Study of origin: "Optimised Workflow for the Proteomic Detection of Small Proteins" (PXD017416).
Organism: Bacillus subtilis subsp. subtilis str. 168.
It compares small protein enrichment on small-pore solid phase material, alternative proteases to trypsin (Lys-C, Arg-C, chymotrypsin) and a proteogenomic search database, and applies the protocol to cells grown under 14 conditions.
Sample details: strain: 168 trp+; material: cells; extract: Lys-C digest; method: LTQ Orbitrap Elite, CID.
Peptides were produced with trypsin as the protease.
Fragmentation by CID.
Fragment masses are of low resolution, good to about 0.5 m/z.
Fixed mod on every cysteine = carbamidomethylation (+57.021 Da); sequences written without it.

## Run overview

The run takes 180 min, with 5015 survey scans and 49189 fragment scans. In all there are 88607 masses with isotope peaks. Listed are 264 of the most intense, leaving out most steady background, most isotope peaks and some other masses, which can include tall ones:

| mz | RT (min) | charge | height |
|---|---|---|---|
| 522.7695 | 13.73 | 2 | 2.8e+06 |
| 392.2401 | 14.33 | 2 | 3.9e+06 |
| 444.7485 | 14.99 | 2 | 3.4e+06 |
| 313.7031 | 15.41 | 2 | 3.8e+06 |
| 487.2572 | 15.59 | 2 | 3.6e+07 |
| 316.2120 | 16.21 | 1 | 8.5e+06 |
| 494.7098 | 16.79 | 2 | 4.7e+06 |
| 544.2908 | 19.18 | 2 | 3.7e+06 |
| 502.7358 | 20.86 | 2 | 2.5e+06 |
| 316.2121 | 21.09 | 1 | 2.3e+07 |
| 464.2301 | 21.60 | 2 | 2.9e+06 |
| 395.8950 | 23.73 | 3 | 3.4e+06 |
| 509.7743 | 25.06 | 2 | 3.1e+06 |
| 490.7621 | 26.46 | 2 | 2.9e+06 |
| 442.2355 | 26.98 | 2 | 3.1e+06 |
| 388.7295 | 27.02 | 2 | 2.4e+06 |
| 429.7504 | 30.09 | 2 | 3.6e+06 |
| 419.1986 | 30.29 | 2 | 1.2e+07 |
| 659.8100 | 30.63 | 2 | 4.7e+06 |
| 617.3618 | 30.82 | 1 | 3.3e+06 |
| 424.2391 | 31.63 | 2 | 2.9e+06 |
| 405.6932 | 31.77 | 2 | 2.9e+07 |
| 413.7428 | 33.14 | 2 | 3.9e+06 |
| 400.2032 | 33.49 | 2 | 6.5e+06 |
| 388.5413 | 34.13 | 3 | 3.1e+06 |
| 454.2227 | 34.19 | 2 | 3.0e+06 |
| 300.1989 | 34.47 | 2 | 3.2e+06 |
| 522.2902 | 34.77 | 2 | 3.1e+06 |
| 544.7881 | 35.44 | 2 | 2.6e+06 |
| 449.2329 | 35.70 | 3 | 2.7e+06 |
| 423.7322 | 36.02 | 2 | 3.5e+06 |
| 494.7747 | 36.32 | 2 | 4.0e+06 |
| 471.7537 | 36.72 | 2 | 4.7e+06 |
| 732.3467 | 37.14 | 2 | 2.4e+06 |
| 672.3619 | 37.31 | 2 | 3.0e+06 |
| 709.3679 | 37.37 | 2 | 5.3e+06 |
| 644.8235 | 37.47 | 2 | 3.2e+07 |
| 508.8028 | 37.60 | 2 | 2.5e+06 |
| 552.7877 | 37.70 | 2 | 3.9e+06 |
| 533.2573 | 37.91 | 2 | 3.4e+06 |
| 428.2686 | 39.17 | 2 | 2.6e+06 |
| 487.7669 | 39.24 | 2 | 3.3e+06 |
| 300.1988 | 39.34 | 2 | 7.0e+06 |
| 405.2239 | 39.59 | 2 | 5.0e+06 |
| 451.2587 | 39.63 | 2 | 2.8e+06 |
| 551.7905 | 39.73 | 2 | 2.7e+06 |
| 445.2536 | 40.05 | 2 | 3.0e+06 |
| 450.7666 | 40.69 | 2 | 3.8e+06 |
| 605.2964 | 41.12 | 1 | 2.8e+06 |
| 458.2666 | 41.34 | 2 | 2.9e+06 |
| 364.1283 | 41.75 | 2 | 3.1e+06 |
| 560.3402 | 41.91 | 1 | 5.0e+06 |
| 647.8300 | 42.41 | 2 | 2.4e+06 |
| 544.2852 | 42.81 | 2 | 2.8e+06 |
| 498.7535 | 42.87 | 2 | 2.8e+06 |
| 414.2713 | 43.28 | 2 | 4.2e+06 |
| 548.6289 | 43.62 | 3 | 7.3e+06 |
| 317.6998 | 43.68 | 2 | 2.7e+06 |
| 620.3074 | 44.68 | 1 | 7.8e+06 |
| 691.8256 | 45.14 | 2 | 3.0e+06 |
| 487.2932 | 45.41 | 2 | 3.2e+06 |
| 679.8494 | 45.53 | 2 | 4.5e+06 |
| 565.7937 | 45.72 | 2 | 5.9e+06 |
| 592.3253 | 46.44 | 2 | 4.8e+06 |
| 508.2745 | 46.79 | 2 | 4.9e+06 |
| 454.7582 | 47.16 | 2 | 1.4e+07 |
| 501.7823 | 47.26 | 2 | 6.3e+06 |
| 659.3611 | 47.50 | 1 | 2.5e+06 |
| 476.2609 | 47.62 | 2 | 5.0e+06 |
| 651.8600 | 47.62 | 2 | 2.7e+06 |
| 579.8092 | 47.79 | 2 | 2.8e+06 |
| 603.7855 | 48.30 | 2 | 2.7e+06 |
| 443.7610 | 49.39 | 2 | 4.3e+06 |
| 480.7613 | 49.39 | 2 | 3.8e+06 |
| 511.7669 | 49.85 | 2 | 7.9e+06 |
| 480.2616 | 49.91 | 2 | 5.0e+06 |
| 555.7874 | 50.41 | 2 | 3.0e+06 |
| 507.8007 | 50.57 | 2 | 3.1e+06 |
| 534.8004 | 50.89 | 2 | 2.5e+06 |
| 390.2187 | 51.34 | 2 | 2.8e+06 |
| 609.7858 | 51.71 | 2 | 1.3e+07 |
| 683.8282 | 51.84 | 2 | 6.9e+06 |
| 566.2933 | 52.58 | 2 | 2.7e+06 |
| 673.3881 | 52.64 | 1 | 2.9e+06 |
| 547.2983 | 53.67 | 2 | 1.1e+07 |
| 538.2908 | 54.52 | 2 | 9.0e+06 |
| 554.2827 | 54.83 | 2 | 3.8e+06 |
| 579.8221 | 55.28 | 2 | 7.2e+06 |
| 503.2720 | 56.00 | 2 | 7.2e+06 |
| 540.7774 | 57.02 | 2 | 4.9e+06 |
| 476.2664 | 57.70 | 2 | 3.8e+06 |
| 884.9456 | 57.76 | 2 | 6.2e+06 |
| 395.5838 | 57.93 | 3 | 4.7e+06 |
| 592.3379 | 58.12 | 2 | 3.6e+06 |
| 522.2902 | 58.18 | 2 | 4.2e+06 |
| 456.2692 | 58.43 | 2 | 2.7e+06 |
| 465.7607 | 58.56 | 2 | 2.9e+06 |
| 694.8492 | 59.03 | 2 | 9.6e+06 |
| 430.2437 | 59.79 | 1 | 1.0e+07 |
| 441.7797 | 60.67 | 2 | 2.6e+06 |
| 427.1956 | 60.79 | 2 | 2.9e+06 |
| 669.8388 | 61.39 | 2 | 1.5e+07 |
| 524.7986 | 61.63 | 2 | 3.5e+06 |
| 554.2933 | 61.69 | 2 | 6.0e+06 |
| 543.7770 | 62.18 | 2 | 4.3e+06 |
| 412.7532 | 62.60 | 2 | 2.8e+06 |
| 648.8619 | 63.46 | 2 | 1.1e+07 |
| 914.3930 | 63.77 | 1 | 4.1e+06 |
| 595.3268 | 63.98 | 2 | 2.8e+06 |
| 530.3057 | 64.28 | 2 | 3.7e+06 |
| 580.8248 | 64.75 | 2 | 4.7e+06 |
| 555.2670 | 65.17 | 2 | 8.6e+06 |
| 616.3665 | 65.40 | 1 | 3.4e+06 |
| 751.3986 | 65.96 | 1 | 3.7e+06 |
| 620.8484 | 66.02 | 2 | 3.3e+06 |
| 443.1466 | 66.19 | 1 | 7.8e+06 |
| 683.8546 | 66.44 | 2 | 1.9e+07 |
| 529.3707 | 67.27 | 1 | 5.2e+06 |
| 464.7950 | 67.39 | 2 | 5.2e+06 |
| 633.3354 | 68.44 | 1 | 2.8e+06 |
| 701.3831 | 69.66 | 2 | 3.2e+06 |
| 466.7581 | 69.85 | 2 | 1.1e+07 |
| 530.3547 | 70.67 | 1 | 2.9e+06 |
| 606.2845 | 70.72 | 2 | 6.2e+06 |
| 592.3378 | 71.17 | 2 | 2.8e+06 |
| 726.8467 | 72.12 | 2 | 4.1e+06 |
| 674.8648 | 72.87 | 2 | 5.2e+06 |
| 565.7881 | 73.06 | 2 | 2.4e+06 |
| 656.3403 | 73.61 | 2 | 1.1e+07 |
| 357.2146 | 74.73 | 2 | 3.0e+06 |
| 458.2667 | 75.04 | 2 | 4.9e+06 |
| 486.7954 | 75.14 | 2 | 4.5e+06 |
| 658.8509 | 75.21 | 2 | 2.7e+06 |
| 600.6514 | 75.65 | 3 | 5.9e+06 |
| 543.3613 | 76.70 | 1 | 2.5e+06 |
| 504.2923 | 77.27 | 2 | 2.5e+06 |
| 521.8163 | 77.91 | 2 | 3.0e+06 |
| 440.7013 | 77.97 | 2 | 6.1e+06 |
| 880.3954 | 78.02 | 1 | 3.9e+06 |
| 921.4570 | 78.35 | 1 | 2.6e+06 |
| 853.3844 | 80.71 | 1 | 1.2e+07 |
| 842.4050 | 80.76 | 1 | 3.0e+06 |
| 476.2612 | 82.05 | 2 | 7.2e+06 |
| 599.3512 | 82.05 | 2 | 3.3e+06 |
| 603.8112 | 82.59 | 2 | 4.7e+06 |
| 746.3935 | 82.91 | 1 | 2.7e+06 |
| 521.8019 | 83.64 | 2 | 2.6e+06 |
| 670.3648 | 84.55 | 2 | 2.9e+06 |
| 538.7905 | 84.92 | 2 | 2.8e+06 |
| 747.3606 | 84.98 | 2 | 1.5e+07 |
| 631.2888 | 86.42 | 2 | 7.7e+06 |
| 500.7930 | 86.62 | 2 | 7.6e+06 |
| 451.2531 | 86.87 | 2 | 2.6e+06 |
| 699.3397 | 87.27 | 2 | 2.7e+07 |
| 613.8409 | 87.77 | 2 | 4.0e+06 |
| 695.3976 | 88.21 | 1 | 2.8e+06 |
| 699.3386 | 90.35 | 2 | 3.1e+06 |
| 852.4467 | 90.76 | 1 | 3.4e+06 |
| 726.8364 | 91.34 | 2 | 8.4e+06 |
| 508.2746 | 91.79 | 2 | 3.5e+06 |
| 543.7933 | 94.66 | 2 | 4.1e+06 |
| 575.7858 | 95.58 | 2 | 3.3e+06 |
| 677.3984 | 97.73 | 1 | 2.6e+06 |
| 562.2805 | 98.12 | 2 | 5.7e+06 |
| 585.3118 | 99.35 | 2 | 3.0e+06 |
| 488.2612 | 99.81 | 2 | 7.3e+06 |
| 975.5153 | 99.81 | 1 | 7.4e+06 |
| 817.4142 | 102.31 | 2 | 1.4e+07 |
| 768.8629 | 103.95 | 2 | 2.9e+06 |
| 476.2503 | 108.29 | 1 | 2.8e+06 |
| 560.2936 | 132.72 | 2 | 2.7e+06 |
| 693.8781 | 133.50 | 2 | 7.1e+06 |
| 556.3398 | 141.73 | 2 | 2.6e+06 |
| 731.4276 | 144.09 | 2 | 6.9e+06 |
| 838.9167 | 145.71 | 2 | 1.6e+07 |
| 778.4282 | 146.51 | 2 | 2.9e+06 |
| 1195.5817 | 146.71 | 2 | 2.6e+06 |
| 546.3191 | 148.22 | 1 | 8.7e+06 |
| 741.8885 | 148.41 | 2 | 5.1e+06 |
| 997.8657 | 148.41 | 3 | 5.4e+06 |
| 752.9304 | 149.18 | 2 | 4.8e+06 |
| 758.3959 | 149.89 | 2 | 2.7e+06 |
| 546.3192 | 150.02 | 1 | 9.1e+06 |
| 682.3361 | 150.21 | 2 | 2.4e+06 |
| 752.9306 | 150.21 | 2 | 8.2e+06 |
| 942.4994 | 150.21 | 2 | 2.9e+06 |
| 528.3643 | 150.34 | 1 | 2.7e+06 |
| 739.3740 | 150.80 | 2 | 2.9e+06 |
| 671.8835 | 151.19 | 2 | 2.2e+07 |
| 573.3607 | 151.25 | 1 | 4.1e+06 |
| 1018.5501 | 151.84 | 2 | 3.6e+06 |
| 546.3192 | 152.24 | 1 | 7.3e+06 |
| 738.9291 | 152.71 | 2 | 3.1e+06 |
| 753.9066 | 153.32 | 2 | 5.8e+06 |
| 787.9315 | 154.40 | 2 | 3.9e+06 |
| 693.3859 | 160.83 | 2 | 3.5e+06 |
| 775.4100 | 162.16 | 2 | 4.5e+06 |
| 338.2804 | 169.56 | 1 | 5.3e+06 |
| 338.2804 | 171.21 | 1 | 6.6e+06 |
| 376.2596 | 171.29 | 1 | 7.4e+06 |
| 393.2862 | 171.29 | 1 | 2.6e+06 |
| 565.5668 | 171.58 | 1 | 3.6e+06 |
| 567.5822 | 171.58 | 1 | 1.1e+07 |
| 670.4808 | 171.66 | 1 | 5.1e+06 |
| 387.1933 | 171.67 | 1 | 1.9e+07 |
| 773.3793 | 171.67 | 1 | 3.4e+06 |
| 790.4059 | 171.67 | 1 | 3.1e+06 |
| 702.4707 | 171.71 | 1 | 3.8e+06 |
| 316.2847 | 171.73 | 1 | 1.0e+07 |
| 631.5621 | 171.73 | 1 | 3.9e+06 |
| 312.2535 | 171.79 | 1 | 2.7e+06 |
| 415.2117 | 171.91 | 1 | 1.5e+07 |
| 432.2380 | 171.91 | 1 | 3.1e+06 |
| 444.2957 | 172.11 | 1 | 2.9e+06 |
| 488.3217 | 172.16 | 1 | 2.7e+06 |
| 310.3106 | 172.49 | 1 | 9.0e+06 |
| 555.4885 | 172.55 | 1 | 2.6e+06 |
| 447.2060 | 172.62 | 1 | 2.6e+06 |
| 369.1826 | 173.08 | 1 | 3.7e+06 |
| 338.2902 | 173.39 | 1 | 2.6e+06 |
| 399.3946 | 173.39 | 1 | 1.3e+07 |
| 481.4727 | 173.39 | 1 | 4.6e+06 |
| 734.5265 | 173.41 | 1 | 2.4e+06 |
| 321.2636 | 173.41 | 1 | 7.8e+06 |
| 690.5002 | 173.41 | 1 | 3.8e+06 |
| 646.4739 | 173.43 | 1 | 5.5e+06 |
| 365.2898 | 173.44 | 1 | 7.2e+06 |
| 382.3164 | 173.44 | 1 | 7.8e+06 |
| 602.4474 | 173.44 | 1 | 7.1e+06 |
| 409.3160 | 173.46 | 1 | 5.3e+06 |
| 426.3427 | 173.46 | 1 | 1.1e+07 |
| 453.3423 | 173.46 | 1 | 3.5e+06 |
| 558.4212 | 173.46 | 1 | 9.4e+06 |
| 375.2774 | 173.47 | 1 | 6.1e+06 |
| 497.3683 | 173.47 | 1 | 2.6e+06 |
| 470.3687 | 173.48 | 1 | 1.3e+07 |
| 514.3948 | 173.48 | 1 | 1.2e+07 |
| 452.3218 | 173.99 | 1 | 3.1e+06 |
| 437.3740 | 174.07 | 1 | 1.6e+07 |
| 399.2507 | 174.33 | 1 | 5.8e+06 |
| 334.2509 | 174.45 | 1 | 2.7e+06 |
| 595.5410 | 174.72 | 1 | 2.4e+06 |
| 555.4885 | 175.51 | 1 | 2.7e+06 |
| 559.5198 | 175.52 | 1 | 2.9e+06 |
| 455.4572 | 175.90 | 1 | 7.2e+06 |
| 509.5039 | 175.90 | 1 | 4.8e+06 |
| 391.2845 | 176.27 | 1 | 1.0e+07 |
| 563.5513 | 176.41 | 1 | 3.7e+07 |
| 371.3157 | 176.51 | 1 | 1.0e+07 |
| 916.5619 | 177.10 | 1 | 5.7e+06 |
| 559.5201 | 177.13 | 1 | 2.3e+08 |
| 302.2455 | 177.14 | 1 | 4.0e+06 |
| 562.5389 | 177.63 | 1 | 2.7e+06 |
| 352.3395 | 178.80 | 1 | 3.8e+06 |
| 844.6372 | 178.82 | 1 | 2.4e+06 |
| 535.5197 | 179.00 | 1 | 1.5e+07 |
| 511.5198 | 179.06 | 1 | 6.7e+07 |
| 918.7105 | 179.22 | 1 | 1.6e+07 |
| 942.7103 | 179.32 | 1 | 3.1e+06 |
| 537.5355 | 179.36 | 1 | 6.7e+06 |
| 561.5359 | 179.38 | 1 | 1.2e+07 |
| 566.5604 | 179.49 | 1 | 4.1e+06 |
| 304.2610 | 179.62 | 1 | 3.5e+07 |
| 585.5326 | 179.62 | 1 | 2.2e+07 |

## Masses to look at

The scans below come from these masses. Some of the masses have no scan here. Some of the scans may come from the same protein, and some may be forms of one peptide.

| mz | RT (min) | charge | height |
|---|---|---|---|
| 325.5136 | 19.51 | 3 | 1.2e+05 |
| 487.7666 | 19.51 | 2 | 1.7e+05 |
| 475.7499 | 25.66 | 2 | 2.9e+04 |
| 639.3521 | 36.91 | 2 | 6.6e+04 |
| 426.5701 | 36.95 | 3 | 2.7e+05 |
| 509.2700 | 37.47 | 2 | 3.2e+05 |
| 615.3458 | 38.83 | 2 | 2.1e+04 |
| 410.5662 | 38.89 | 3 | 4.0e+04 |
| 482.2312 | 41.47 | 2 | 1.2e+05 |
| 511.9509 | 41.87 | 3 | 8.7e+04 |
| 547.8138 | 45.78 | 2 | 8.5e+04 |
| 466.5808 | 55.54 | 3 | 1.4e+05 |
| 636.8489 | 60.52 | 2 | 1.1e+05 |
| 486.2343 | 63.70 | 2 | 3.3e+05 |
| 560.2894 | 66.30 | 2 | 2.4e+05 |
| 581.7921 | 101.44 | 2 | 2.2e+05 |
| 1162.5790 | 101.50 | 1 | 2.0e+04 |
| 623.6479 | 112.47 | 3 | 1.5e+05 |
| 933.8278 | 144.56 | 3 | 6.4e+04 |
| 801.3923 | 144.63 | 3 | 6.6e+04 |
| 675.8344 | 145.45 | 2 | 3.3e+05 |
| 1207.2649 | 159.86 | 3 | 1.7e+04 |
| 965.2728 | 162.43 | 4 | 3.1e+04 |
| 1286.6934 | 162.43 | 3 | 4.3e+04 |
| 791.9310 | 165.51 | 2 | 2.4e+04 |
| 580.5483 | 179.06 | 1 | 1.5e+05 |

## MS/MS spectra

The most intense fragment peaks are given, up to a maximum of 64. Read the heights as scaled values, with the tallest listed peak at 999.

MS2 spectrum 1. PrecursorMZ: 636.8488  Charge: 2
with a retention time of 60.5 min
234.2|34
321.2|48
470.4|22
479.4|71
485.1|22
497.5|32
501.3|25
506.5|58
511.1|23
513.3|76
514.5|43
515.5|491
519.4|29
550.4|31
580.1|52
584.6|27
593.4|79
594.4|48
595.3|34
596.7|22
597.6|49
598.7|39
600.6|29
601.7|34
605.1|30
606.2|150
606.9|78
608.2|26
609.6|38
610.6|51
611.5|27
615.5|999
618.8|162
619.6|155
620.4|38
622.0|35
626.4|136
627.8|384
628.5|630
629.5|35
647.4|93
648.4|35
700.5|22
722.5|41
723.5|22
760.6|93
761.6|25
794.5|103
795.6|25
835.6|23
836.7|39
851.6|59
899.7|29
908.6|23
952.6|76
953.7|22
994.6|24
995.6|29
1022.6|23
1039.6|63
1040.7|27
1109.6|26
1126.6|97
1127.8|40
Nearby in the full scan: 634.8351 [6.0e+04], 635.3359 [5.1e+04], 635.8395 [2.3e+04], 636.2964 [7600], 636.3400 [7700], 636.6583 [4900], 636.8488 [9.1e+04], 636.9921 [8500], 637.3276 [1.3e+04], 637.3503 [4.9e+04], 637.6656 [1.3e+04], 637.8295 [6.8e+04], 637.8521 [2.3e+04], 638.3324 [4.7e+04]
Top hit: [Carbamyl]-AELRLPAGTSSK, highly likely
Protein: Uncharacterized protein YxbC (yxbC, P46327)
Explained peaks:
- y10++, 515.5
- precursor-H2O++, 627.8
- b5, 626.4
- b7, 794.5
- b11, 1126.6
- y8, 760.6
- y7, 647.4
- b4, 513.3
- b9, 952.6
- y5, 479.4
- b10, 1039.6
- b8, 851.6
- y3, 321.2
- b11 13C, 1127.8
- y7 13C, 648.4
- y2, 234.2
- y6, 550.4
- b10 13C, 1040.7
- b11-NH3, 1109.6
- b7 13C, 795.6
- y8 13C, 761.6
- b10-NH3, 1022.6
- b9 13C, 953.7
- b6, 723.5

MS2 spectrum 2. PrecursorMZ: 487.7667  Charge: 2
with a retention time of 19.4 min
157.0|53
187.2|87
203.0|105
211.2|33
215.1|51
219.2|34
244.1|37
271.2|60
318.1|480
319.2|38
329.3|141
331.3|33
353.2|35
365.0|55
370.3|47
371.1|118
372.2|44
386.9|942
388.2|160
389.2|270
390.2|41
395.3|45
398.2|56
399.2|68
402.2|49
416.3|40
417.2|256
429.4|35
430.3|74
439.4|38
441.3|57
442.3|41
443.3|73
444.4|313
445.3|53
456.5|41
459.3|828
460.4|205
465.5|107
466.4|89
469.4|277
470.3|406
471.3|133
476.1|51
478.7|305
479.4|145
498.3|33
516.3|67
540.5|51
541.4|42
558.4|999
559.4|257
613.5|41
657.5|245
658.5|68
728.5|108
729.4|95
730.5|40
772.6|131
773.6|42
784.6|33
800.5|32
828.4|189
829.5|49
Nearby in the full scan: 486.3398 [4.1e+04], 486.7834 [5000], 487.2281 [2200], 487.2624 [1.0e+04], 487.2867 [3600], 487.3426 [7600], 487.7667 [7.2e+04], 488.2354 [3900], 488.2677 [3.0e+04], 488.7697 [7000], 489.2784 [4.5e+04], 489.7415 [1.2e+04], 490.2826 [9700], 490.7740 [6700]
Top hit: SDDVVGRVK, almost certain
Protein: DNA-directed RNA polymerase subunit beta (rpoB, P37870)
Explained peaks:
- y5, 558.4
- y7++, 386.9
- y4, 459.3
- b3, 318.1
- y8++, 444.4
- precursor-H2O++, 478.7
- a4, 389.2
- y5 13C, 559.4
- b4, 417.2
- y6, 657.5
- y4 13C, 460.4
- b8, 828.4
- y6++, 329.3
- y7, 772.6
- b2, 203.0
- y6 13C, 658.5
- b4-H2O, 399.2
- b5, 516.3
- y4-H2O, 441.3
- y3, 402.2
- b8 13C, 829.5
- y7 13C, 773.6
- b5-H2O, 498.3

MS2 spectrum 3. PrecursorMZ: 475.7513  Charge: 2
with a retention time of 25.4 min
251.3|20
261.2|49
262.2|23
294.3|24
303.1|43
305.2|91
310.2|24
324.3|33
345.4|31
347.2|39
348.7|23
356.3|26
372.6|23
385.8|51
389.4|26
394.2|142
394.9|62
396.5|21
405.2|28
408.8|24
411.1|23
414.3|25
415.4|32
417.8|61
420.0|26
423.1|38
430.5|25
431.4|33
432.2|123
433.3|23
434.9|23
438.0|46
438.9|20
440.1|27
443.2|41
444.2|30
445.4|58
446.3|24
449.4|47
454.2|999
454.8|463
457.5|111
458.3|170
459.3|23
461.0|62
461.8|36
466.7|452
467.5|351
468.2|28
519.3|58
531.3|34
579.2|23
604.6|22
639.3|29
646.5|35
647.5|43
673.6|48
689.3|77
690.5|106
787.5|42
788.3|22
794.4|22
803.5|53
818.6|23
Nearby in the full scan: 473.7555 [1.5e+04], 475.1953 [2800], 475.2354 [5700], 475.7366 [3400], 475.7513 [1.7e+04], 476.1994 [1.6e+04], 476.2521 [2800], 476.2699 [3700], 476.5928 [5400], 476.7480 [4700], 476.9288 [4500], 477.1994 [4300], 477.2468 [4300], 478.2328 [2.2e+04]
Top hit: YPK[Carbamyl]VDSAK, highly likely
Protein: Protein IolH (iolH, P42418)
Explained peaks:
- precursor-H2O++, 466.7
- b3, 432.2
- y6, 690.5
- y3, 305.2
- y5, 519.3
- b2, 261.2
- b4, 531.3
- b3-H2O, 414.3
- b3 13C, 433.3

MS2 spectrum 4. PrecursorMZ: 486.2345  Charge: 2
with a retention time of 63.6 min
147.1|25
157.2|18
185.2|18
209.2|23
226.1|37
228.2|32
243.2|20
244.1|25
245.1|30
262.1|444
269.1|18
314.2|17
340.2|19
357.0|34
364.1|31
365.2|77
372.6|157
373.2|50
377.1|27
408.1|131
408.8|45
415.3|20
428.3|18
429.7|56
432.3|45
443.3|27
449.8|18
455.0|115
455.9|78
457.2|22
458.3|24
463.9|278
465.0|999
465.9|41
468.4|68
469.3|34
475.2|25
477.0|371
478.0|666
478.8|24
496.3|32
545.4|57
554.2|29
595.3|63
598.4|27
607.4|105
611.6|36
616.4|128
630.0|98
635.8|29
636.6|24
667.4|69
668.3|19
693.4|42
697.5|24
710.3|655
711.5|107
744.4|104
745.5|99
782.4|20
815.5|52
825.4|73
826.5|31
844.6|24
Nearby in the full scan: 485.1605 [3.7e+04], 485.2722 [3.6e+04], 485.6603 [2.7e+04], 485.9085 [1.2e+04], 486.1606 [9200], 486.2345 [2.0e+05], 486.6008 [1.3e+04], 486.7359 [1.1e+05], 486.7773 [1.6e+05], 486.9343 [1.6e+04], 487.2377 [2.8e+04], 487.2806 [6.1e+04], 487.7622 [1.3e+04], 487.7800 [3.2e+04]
Top hit: [Carbamyl]-LAHMVDDK, highly likely
Protein: DNA-directed RNA polymerase subunit beta (rpoB, P37870)
Explained peaks:
- b6, 710.3
- y2, 262.1
- precursor-H2O++, 477.0
- y6++, 372.6
- y7++, 408.1
- b6 13C, 711.5
- y5, 607.4
- y6, 744.4
- b3, 365.2
- b7, 825.4
- b5, 595.3
- b2, 228.2
- b4, 496.3
- b7 13C, 826.5
- y3, 377.1
- y1, 147.1
- y2-H2O, 244.1
- y4-H2O, 458.3
- b1, 157.2

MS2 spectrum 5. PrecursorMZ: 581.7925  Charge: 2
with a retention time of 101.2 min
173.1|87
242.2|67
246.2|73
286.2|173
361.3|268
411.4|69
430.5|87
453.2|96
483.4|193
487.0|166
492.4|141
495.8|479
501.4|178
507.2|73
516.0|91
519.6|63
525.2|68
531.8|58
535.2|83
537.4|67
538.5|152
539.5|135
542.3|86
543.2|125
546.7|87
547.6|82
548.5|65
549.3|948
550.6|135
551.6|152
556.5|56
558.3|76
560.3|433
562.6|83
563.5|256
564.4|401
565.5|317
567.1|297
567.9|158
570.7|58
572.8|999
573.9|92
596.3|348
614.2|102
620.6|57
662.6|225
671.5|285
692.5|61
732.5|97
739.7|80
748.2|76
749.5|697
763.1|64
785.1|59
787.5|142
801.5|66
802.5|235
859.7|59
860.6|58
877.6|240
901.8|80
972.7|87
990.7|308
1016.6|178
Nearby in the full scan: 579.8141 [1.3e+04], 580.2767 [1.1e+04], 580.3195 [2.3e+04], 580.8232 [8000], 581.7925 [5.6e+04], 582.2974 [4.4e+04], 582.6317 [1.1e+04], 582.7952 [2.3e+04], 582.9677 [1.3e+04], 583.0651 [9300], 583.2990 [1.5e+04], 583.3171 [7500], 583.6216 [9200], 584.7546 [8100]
Top hit: [Carbamyl]-ELQSLGMDVK, highly likely
Protein: DNA-directed RNA polymerase subunit beta (rpoB, P37870)
Explained peaks:
- precursor-H2O++, 572.8
- y5, 549.3
- y7, 749.5
- y9++, 495.8
- b5-H2O, 596.3
- y9, 990.7
- b6, 671.5
- y3, 361.3
- y8, 877.6
- b7, 802.5
- y6, 662.6
- b4-H2O, 483.4
- b4, 501.4
- b9, 1016.6
- b2, 286.2
- y4, 492.4
- b1, 173.1
- y2, 246.2
- y8-H2O, 859.7

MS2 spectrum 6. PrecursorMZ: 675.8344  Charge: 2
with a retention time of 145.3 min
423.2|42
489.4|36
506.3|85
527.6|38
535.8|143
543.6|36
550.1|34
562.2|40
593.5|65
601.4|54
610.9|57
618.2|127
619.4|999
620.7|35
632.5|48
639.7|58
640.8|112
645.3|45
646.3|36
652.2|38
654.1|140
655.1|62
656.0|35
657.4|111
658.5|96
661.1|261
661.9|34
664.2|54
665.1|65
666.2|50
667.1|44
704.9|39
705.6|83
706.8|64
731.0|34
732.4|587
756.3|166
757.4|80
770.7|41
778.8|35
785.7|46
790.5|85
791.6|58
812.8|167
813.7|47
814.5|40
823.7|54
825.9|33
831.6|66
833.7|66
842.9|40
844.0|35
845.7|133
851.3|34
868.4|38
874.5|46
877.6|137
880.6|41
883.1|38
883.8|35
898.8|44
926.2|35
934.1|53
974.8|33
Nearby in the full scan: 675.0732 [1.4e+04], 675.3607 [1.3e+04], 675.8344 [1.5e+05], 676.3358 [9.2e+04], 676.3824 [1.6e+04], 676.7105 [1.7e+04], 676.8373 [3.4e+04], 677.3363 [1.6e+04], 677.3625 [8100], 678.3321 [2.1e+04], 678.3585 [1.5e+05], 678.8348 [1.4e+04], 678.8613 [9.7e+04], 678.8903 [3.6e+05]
Top hit: [Carbamyl]-SMDELLPVFEK, highly likely
Protein: Protein IolH (iolH, P42418)
Explained peaks:
- y5, 619.4
- y6 or b6, 732.4
- y7, 845.7
- b4, 506.3
- y3, 423.2

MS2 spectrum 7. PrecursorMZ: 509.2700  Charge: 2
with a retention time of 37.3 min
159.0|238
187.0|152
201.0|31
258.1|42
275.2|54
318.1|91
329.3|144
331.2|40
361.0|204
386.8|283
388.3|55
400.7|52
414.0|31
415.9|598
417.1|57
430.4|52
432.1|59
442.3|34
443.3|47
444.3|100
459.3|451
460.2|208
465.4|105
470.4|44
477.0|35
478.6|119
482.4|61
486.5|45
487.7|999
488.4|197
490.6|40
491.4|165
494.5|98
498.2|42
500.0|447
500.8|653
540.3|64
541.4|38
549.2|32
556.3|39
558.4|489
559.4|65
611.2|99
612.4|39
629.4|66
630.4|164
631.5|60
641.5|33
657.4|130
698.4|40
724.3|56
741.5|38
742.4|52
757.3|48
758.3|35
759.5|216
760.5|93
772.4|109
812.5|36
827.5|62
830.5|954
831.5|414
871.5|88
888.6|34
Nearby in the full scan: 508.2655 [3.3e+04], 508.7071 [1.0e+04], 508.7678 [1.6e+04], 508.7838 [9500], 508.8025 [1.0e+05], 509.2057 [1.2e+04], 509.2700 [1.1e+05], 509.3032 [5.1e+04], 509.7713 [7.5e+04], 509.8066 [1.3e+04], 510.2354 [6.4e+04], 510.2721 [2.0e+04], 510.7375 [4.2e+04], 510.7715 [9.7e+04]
Compared with scan 2, this peptide measures about 43.01 Da heavier. The peaks in common include scan 2's y4, y5, y6, y6++, y7 and y8++. Shifted by that mass: scan 2's b3 to 361.0, b4 to 460.2, b8 to 871.5.
Top hit: [Carbamyl]-SDDVVGRVK, highly likely
Protein: DNA-directed RNA polymerase subunit beta (rpoB, P37870)
Explained peaks:
- y5, 558.4
- y4, 459.3
- precursor-H2O++, 500.0
- y7++ or b7++, 386.8
- b4, 460.2
- b3, 361.0
- y6++, 329.3
- y6, 657.4
- y7, 772.4
- y8++, 444.3
- b8, 871.5
- y5 13C, 559.4

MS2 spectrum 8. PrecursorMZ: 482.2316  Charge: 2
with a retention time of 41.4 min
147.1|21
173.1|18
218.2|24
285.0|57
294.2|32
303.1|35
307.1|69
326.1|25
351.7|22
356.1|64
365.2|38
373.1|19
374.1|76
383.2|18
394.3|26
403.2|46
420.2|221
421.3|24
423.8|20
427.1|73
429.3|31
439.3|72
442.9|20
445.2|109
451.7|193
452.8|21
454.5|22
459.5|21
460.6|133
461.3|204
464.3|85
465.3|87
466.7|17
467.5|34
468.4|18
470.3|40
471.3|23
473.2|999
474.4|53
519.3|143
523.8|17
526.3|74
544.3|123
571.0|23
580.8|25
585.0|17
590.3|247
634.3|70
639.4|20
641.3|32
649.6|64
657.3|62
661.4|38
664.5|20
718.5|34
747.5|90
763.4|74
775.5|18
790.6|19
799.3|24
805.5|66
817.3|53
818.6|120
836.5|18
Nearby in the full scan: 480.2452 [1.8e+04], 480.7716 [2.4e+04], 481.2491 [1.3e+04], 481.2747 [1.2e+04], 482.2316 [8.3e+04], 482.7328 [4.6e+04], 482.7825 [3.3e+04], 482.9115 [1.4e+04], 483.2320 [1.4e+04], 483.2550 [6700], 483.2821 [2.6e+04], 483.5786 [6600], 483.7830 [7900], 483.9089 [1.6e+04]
Top hit: [Carbamyl]-DSGAAVICK, highly likely
Protein: DNA-directed RNA polymerase subunit beta (rpoB, P37870)
Explained peaks:
- precursor-H2O++, 473.2
- y5, 590.3
- y3, 420.2
- y4, 519.3
- b6, 544.3
- b5, 445.2
- b4, 374.1
- b6-H2O, 526.3
- y2, 307.1
- y8, 805.5
- b4-H2O, 356.1
- b7, 657.3
- b3-H2O, 285.0
- b8, 817.3
- y6, 661.4
- b3, 303.1
- y7, 718.5
- y3 13C, 421.3
- a2, 218.2
- b8-H2O, 799.3
- y1, 147.1

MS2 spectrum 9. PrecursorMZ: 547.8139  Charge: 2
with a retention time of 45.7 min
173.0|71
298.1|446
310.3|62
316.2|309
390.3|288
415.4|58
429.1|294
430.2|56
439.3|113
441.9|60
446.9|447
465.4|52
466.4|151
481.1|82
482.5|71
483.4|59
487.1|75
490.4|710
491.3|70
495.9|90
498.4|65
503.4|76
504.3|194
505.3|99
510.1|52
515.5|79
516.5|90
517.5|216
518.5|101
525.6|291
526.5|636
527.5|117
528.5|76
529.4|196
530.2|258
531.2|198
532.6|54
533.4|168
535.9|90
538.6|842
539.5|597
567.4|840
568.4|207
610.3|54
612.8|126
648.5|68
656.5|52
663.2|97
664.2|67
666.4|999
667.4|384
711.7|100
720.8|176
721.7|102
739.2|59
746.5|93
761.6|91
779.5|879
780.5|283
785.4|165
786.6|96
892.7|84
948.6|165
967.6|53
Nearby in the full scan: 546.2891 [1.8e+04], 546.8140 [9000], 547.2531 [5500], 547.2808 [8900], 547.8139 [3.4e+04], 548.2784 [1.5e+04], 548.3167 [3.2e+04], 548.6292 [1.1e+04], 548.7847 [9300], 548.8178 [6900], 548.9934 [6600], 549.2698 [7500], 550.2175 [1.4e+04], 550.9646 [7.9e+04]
Top hit: DSILVTRYK, almost certain
Protein: Nucleotide-binding protein YvcJ (yvcJ, O06973)
Explained peaks:
- y5, 666.4
- y6, 779.5
- precursor-H2O++, 538.6
- y4, 567.4
- y8++, 490.4
- y7++, 446.9
- b3-H2O, 298.1
- y5 13C, 667.4
- b3, 316.2
- y6++, 390.3
- y6 13C, 780.5
- y4 13C, 568.4
- b7, 785.4
- b8, 948.6
- y3, 466.4
- b7 13C, 786.6
- y7, 892.7
- y5-H2O, 648.5
- y2, 310.3

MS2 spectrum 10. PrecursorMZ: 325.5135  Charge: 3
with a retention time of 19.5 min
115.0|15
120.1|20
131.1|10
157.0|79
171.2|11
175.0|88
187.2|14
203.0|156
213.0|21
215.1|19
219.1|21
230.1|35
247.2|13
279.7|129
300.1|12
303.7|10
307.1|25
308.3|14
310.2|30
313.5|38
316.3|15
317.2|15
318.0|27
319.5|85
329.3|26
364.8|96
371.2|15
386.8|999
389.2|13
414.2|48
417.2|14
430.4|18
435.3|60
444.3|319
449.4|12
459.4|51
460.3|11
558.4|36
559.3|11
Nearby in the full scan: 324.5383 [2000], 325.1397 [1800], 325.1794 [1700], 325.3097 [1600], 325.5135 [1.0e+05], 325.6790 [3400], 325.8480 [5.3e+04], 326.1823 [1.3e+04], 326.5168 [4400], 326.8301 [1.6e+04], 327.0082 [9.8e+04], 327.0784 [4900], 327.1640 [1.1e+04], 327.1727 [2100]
Same neutral mass as scan 2, in a different charge state and at about the same time. The peaks in common include scan 2's b2, b3, y4, y5, y6++, y7++ and y8++.
Top hit: SDDVVGRVK, almost certain
Protein: DNA-directed RNA polymerase subunit beta (rpoB, P37870)
Explained peaks:
- y7++, 386.8
- y8++, 444.3
- b2, 203.0
- y5++, 279.7
- a2, 175.0
- precursor-H2O+++, 319.5
- y8-H2O++, 435.3
- y4, 459.4
- y5, 558.4
- y4++, 230.1
- b3, 318.0
- y6++, 329.3
- y4 13C, 460.3
- y5 13C, 559.3

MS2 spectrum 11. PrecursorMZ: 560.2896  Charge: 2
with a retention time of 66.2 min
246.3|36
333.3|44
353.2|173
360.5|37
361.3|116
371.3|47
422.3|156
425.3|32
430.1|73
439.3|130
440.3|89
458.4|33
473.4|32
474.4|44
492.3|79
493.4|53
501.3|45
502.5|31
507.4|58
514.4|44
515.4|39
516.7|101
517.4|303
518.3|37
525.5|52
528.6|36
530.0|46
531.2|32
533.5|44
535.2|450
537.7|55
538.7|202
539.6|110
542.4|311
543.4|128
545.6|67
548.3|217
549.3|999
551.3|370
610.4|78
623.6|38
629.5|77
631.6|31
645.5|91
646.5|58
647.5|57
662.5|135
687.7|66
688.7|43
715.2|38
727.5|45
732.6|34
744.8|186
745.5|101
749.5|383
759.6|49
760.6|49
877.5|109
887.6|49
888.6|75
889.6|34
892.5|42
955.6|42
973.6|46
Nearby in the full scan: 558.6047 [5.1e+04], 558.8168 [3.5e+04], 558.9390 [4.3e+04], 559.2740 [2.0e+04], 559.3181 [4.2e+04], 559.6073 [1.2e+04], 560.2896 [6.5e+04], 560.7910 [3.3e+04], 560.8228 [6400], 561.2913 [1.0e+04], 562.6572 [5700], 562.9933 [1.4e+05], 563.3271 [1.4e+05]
Relative to scan 5, this peptide measures about 43.01 Da lighter. Shared peaks include that scan's y2, y3, y4, y5, y6, y7 and y8. Shifted by that mass: scan 5's b4 to 458.4, b7 to 759.6.
Top hit: ELQSLGMDVK, almost certain
Protein: DNA-directed RNA polymerase subunit beta (rpoB, P37870)
Explained peaks:
- y5, 549.3
- y7, 749.5
- precursor-H2O++, 551.3
- b3-H2O, 353.2
- y6, 662.5
- y8++, 439.3
- y3, 361.3
- y8, 877.5
- y6-NH3, 645.5
- y4, 492.3
- b6-H2O, 610.4
- b7, 759.6
- b3, 371.3
- y4-H2O, 474.4
- b9-H2O, 955.6
- y2, 246.3
- b4, 458.4

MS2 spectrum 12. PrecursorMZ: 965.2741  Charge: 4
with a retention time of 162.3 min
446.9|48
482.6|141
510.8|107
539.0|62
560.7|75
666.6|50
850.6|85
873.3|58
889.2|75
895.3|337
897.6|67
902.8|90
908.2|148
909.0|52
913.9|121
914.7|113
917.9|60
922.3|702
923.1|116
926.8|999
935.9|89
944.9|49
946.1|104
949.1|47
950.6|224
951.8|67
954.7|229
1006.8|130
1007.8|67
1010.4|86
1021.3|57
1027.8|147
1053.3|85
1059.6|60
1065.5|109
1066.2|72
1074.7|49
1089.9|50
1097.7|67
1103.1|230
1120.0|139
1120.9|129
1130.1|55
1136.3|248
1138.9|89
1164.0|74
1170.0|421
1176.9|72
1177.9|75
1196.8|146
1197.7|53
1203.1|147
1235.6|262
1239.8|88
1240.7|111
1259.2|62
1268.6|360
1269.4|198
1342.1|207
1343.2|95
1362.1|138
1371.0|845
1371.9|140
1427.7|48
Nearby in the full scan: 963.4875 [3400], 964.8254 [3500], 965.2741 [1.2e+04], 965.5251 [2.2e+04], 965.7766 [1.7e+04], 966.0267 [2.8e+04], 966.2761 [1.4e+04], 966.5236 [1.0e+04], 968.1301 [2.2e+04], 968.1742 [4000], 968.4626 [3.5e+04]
Top hit: no reliable match

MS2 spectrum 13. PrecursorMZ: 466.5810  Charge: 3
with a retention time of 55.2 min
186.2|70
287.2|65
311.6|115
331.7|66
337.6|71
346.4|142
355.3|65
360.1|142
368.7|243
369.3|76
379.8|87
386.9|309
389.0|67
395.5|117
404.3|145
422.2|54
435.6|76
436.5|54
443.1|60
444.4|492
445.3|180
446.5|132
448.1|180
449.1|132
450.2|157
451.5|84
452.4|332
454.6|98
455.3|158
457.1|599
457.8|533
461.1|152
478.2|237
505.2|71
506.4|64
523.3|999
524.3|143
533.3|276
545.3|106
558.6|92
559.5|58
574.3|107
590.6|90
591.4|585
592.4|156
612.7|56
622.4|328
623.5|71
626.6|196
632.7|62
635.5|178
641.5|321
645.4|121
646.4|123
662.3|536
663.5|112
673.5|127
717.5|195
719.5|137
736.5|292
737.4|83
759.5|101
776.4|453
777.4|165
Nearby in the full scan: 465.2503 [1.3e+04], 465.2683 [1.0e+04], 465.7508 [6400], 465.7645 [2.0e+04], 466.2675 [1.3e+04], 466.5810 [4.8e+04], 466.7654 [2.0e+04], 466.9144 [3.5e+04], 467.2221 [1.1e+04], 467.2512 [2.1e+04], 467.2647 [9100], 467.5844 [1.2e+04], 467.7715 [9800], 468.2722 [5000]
Top hit: [Carbamyl]-RYDLANVGRYK, more likely than not
Protein: DNA-directed RNA polymerase subunit beta (rpoB, P37870), if the peptide is right
Explained peaks:
- y4, 523.3
- b4, 591.4
- b5, 662.3
- b8-H2O++, 457.8
- b6, 776.4
- y5, 622.4
- y6, 736.5
- y6++, 368.7
- b3, 478.2
- b10++, 626.6
- b6 13C, 777.4
- a3, 450.2
- b4 13C, 592.4
- y7++, 404.3
- y4 13C, 524.3
- y5++, 311.6
- b5 13C, 663.5
- b4-NH3, 574.3
- b9++, 545.3
- b6-H2O++, 379.8
- y6 13C, 737.4
- y5 13C, 623.5
- b6++, 389.0
- b5++, 331.7

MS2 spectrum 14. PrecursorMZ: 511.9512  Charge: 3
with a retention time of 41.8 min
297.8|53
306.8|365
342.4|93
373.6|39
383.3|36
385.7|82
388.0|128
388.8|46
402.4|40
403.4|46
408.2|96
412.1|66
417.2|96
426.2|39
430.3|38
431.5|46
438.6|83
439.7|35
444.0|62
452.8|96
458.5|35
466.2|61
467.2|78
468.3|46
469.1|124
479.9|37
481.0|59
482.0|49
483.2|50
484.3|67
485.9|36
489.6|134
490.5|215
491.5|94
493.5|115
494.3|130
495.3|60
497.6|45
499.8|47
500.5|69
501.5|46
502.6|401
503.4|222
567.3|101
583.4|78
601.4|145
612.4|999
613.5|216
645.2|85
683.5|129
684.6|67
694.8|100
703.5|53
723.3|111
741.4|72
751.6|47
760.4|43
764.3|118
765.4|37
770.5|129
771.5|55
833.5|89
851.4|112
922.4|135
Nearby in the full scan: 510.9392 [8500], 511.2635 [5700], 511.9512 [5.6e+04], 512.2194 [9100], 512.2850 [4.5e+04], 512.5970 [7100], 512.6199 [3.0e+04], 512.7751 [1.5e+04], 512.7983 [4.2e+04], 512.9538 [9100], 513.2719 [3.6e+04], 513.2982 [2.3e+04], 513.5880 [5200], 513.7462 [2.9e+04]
Top hit: ERDVTYSAPLRVK, almost certain
Protein: DNA-directed RNA polymerase subunit beta (rpoB, P37870)
Explained peaks:
- y5, 612.4
- y5++, 306.8
- y5 13C, 613.5
- b5, 601.4
- b8, 922.4
- y6, 683.5
- y7, 770.5
- y12+++, 469.1
- b6, 764.3
- b7, 851.4
- b7-H2O++ or y11+++, 417.2
- b8-H2O++, 452.8
- y6++, 342.4
- b11++, 645.2
- y7++, 385.7
- b5-H2O, 583.4
- y6 13C, 684.6
- y7 13C, 771.5
- y3, 402.4
- b7++, 426.2
- b6 13C, 765.4

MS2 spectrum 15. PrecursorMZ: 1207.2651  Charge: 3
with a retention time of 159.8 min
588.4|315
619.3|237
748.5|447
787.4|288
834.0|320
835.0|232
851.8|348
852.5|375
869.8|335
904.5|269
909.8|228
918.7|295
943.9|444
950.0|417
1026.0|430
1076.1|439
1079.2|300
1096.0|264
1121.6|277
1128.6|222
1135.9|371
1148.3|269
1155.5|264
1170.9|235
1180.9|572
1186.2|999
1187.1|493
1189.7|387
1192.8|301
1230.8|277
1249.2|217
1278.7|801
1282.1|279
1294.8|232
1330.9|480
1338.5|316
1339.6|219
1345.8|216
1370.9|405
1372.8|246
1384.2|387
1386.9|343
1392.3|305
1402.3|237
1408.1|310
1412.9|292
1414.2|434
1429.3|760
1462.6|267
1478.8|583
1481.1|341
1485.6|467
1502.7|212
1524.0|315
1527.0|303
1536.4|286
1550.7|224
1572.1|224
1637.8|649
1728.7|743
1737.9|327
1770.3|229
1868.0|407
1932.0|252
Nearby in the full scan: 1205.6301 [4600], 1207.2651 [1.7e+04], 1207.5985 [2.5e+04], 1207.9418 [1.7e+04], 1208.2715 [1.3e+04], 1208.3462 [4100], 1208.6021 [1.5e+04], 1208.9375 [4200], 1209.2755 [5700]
Top hit: [Carbamyl]-AQFGGQRFGEMEVWALEAYGAAYTLQEILTVK, less likely
Protein: DNA-directed RNA polymerase subunit beta (rpoB, P37870), if the peptide is right
Explained peaks:
- y11, 1278.7
- b29++, 1637.8
- y8, 943.9
- b18++, 1026.0
- b13, 1481.1
- b15++, 869.8
- b8-NH3, 918.7
- b10, 1121.6
- y16, 1770.3
- b28-H2O++, 1572.1

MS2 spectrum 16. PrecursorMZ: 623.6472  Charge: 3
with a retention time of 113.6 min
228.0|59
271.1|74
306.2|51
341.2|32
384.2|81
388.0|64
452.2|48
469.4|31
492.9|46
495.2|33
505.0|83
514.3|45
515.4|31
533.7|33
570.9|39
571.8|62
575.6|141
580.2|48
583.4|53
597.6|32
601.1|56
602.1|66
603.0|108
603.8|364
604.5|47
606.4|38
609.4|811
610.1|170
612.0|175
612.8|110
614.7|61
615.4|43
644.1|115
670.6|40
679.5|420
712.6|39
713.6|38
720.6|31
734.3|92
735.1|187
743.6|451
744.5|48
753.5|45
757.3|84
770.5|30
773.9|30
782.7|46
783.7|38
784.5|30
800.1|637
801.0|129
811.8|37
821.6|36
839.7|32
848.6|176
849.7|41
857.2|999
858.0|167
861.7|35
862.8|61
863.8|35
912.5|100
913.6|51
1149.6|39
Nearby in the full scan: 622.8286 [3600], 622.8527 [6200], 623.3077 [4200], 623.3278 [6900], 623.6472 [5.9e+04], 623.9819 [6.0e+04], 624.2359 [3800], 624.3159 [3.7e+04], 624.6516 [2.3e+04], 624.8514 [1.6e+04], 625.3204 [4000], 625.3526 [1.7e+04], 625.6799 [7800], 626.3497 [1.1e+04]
Top hit: [Carbamyl]-LNLQAHPYDFIETHK, highly likely
Protein: Protein IolH (iolH, P42418)
Explained peaks:
- y14++, 857.2
- y13++, 800.1
- y12++, 743.6
- y11++, 679.5
- y9++, 575.6
- y10++, 644.1
- y6-NH3, 757.3
- b3, 384.2
- b2, 271.1
- b5, 583.4
- y4, 514.3
- y9, 1149.6

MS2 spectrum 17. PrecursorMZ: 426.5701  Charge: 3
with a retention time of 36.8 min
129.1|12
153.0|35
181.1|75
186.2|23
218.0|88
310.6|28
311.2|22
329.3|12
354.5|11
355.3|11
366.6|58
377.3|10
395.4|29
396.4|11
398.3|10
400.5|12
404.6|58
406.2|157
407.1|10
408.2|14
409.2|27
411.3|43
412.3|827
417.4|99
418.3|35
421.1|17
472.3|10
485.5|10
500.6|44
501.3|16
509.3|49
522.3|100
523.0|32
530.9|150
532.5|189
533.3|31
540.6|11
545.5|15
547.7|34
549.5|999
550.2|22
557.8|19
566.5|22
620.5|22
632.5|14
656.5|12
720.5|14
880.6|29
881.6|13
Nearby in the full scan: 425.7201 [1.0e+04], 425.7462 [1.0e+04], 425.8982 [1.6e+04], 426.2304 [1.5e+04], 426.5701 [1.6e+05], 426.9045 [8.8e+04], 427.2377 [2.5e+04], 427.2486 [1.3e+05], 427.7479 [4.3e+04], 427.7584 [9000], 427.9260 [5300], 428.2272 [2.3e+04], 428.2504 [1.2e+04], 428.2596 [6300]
Top hit: [Carbamyl]-HPGIVERVEAK, highly likely
Protein: DNA-directed RNA polymerase subunit beta (rpoB, P37870)
Explained peaks:
- y10++, 549.5
- b9++, 530.9
- b9-NH3++ or b9-H2O++, 522.3
- y2, 218.0
- b1, 181.1
- a1, 153.0
- b10++, 566.5

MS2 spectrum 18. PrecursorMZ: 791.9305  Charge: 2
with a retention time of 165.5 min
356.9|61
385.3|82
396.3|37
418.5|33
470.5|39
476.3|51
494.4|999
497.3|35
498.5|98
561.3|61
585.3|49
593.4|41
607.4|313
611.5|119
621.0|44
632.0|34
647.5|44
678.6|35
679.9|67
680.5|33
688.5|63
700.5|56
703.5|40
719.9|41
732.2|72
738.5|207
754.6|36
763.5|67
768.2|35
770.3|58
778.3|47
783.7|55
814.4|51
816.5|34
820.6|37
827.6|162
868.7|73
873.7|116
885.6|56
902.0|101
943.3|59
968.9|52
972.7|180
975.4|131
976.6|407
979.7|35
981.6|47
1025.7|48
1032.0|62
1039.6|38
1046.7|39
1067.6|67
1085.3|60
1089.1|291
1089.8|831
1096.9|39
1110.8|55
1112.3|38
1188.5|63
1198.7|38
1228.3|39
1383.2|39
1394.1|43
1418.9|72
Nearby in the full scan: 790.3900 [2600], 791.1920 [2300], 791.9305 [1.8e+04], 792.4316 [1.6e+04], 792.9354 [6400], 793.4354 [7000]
Top hit: [Carbamyl]-LIDLLSFMLPSYK, highly likely
Protein: Nucleotide-binding protein YvcJ (yvcJ, O06973)
Explained peaks:
- y4, 494.4
- b9, 1089.8
- b8, 976.6
- y5, 607.4
- y6, 738.5
- y8, 972.7
- b7-H2O, 827.6
- b5, 611.5
- b4, 498.5
- b3, 385.3
- y9-H2O, 1067.6
- y7, 885.6
- y4-H2O, 476.3
- b5-H2O, 593.4
- a4, 470.5
- y10, 1198.7
- b6-H2O, 680.5

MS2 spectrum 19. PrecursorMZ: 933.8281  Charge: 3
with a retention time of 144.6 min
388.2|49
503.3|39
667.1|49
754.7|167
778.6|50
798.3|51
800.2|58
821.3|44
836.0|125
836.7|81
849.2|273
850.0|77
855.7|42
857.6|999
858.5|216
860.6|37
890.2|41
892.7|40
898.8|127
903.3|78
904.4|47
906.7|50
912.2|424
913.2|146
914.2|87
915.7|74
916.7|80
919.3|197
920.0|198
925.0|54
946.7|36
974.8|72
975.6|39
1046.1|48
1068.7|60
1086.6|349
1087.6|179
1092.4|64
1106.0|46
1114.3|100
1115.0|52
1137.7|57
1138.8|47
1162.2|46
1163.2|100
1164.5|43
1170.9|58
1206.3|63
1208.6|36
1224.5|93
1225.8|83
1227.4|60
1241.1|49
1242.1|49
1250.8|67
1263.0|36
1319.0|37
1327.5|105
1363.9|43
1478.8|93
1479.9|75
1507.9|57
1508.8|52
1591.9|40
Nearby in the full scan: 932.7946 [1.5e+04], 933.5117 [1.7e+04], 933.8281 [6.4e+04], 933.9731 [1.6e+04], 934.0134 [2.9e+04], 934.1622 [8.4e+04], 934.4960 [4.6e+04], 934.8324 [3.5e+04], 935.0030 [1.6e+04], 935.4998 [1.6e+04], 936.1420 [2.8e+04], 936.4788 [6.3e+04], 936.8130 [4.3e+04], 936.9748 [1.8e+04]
Top hit: none found

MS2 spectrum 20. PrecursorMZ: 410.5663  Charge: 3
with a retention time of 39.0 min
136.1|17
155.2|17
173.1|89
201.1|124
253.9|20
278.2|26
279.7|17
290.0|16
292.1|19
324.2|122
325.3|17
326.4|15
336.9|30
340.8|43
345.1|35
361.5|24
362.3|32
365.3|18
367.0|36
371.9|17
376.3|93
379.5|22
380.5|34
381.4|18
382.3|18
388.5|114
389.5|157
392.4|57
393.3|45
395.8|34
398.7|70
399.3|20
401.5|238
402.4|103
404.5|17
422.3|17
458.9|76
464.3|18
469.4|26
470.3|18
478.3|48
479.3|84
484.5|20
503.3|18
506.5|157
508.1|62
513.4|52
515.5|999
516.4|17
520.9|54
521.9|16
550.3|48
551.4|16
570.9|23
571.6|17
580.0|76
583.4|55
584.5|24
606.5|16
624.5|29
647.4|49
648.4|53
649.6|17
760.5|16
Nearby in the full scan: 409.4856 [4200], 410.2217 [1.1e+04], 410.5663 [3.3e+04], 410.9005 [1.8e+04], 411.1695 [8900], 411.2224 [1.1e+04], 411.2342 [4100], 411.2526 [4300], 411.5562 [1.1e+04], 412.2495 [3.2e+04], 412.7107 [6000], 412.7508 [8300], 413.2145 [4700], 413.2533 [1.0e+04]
Relative to scan 1, the neutral mass is about 43.01 Da lighter. Shared peaks include scan 1's y5, y6, y7 and y10++. Moved by the same mass: that scan's b5 to 583.4.
Top hit: AELRLPAGTSSK, almost certain
Protein: Uncharacterized protein YxbC (yxbC, P46327)
Explained peaks:
- y10++, 515.5
- y10-H2O++, 506.5
- b2, 201.1
- y7++, 324.2
- b7++, 376.3
- a2, 173.1
- y5, 479.3
- y11++, 580.0
- y9++, 458.9
- b5, 583.4
- y7, 647.4
- y6, 550.3
- b6++, 340.8
- b5 13C, 584.5
- y6 13C, 551.4

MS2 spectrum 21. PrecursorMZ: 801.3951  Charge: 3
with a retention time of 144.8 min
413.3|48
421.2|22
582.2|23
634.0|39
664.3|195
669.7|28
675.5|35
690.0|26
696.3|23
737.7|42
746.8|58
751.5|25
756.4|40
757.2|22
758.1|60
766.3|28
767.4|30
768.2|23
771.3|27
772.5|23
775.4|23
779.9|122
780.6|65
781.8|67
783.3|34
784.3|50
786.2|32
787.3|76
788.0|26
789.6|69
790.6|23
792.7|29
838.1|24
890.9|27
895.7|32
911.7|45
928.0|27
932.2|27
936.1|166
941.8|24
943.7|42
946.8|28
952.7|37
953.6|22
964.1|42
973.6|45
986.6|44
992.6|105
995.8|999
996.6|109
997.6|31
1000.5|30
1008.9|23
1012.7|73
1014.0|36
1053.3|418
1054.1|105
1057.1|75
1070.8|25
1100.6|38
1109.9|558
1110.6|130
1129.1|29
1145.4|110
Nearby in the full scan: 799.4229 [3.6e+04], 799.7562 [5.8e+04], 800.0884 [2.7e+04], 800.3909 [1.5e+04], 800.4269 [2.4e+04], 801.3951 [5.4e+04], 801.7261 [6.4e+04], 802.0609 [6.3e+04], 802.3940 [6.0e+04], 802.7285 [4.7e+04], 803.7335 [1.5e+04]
Top hit: LALDPSMYRDDLTLEEMVYK, almost certain
Protein: Protein IolH (iolH, P42418)
Explained peaks:
- y16++, 995.8
- y18++, 1109.9
- y17++, 1053.3
- y16+++, 664.3
- y19++, 1145.4
- y8, 1012.7
- b4, 413.3
- y7, 911.7
- y13++, 838.1

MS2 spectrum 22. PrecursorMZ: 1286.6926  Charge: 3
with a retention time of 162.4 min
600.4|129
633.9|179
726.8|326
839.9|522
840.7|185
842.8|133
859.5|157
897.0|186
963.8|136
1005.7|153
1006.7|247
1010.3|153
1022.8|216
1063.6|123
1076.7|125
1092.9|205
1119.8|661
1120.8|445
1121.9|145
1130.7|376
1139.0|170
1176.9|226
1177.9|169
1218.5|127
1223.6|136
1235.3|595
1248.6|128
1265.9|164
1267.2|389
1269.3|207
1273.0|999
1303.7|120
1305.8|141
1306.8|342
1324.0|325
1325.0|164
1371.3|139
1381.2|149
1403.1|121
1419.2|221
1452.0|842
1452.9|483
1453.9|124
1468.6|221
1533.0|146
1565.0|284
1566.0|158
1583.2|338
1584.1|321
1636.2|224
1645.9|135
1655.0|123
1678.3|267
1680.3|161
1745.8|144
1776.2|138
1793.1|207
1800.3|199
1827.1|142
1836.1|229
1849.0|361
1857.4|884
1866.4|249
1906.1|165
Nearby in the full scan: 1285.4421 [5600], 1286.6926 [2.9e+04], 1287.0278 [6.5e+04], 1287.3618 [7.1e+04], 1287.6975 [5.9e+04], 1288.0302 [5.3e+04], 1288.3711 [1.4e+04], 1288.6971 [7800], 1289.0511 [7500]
Top hit: [Carbamyl]-LPVTVLLRALGFGSDQEILDLIGENEYLRNTLDK, less likely
Protein: DNA-directed RNA polymerase subunit beta (rpoB, P37870), if the peptide is right
Explained peaks:
- y12, 1452.0
- b10, 1119.8
- y14++, 839.9
- y12 13C, 1452.9
- b10 13C, 1120.8
- b15, 1583.2
- y12++, 726.8
- b12, 1324.0
- b15 13C, 1584.1
- y13, 1565.0
- y14, 1678.3
- b9, 1006.7
- b11, 1176.9
- b26++, 1419.2
- y8, 1022.8
- y15, 1793.1
- y19++ or b21-H2O++, 1139.0
- b11 13C, 1177.9
- y16, 1906.1
- b12 13C, 1325.0
- y10, 1265.9
- y13 13C, 1566.0
- y7, 859.5
- y17++, 1010.3
- y8-NH3, 1005.7
- b13, 1381.2

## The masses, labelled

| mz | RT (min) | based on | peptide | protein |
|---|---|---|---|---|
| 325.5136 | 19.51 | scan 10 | SDDVVGRVK | rpoB |
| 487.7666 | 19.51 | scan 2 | SDDVVGRVK | rpoB |
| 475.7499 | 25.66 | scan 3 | YPK[Carbamyl]VDSAK | iolH |
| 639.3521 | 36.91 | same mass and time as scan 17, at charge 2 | [Carbamyl]-HPGIVERVEAK | rpoB |
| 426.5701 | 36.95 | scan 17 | [Carbamyl]-HPGIVERVEAK | rpoB |
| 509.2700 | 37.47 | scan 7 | [Carbamyl]-SDDVVGRVK | rpoB |
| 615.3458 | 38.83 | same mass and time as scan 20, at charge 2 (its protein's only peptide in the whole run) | AELRLPAGTSSK | yxbC (rests on one peptide) |
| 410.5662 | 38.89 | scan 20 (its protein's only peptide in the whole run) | AELRLPAGTSSK | yxbC (rests on one peptide) |
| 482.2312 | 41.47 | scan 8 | [Carbamyl]-DSGAAVICK | rpoB |
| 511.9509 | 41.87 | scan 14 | ERDVTYSAPLRVK | rpoB |
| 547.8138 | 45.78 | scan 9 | DSILVTRYK | yvcJ |
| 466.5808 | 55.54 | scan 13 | [Carbamyl]-RYDLANVGRYK (uncertain) | rpoB, if the peptide is right |
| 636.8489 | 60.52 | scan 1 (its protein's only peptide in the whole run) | [Carbamyl]-AELRLPAGTSSK | yxbC (rests on one peptide) |
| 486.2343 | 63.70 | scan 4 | [Carbamyl]-LAHMVDDK | rpoB |
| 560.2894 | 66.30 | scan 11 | ELQSLGMDVK | rpoB |
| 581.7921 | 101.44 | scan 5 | [Carbamyl]-ELQSLGMDVK | rpoB |
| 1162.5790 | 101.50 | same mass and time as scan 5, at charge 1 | [Carbamyl]-ELQSLGMDVK | rpoB |
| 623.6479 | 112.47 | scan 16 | [Carbamyl]-LNLQAHPYDFIETHK | iolH |
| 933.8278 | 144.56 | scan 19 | not assigned | - |
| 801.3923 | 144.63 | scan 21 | LALDPSMYRDDLTLEEMVYK | iolH |
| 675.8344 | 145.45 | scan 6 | [Carbamyl]-SMDELLPVFEK | iolH |
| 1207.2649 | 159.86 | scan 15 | [Carbamyl]-AQFGGQRFGEMEVWALEAYGAAYTLQEILTVK (only a guess) | rpoB, if the peptide is right |
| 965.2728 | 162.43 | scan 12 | not assigned | - |
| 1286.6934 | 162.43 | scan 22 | [Carbamyl]-LPVTVLLRALGFGSDQEILDLIGENEYLRNTLDK (only a guess) | rpoB, if the peptide is right |
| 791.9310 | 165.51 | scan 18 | [Carbamyl]-LIDLLSFMLPSYK | yvcJ |
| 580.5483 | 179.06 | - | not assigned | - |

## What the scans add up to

- Scans 2, 4, 5, 7, 8, 10, 11, 14 and 17: 6 peptides of DNA-directed RNA polymerase subunit beta (rpoB, P37870). These scans cover residues 83-95, 669-688, 1040-1047, 1100-1108 and 1134-1143 of its 1193 residues. Scans 13, 15 and 22 may belong here too.
- Scans 3, 6, 16 and 21: 4 peptides of Protein IolH (iolH, P42418). These scans cover residues 3-22, 45-52, 127-137 and 142-156 of its 289 residues.
- Scans 9 and 18: 2 peptides of Nucleotide-binding protein YvcJ (yvcJ, O06973). These scans cover residues 101-109 and 233-245 of its 295 residues.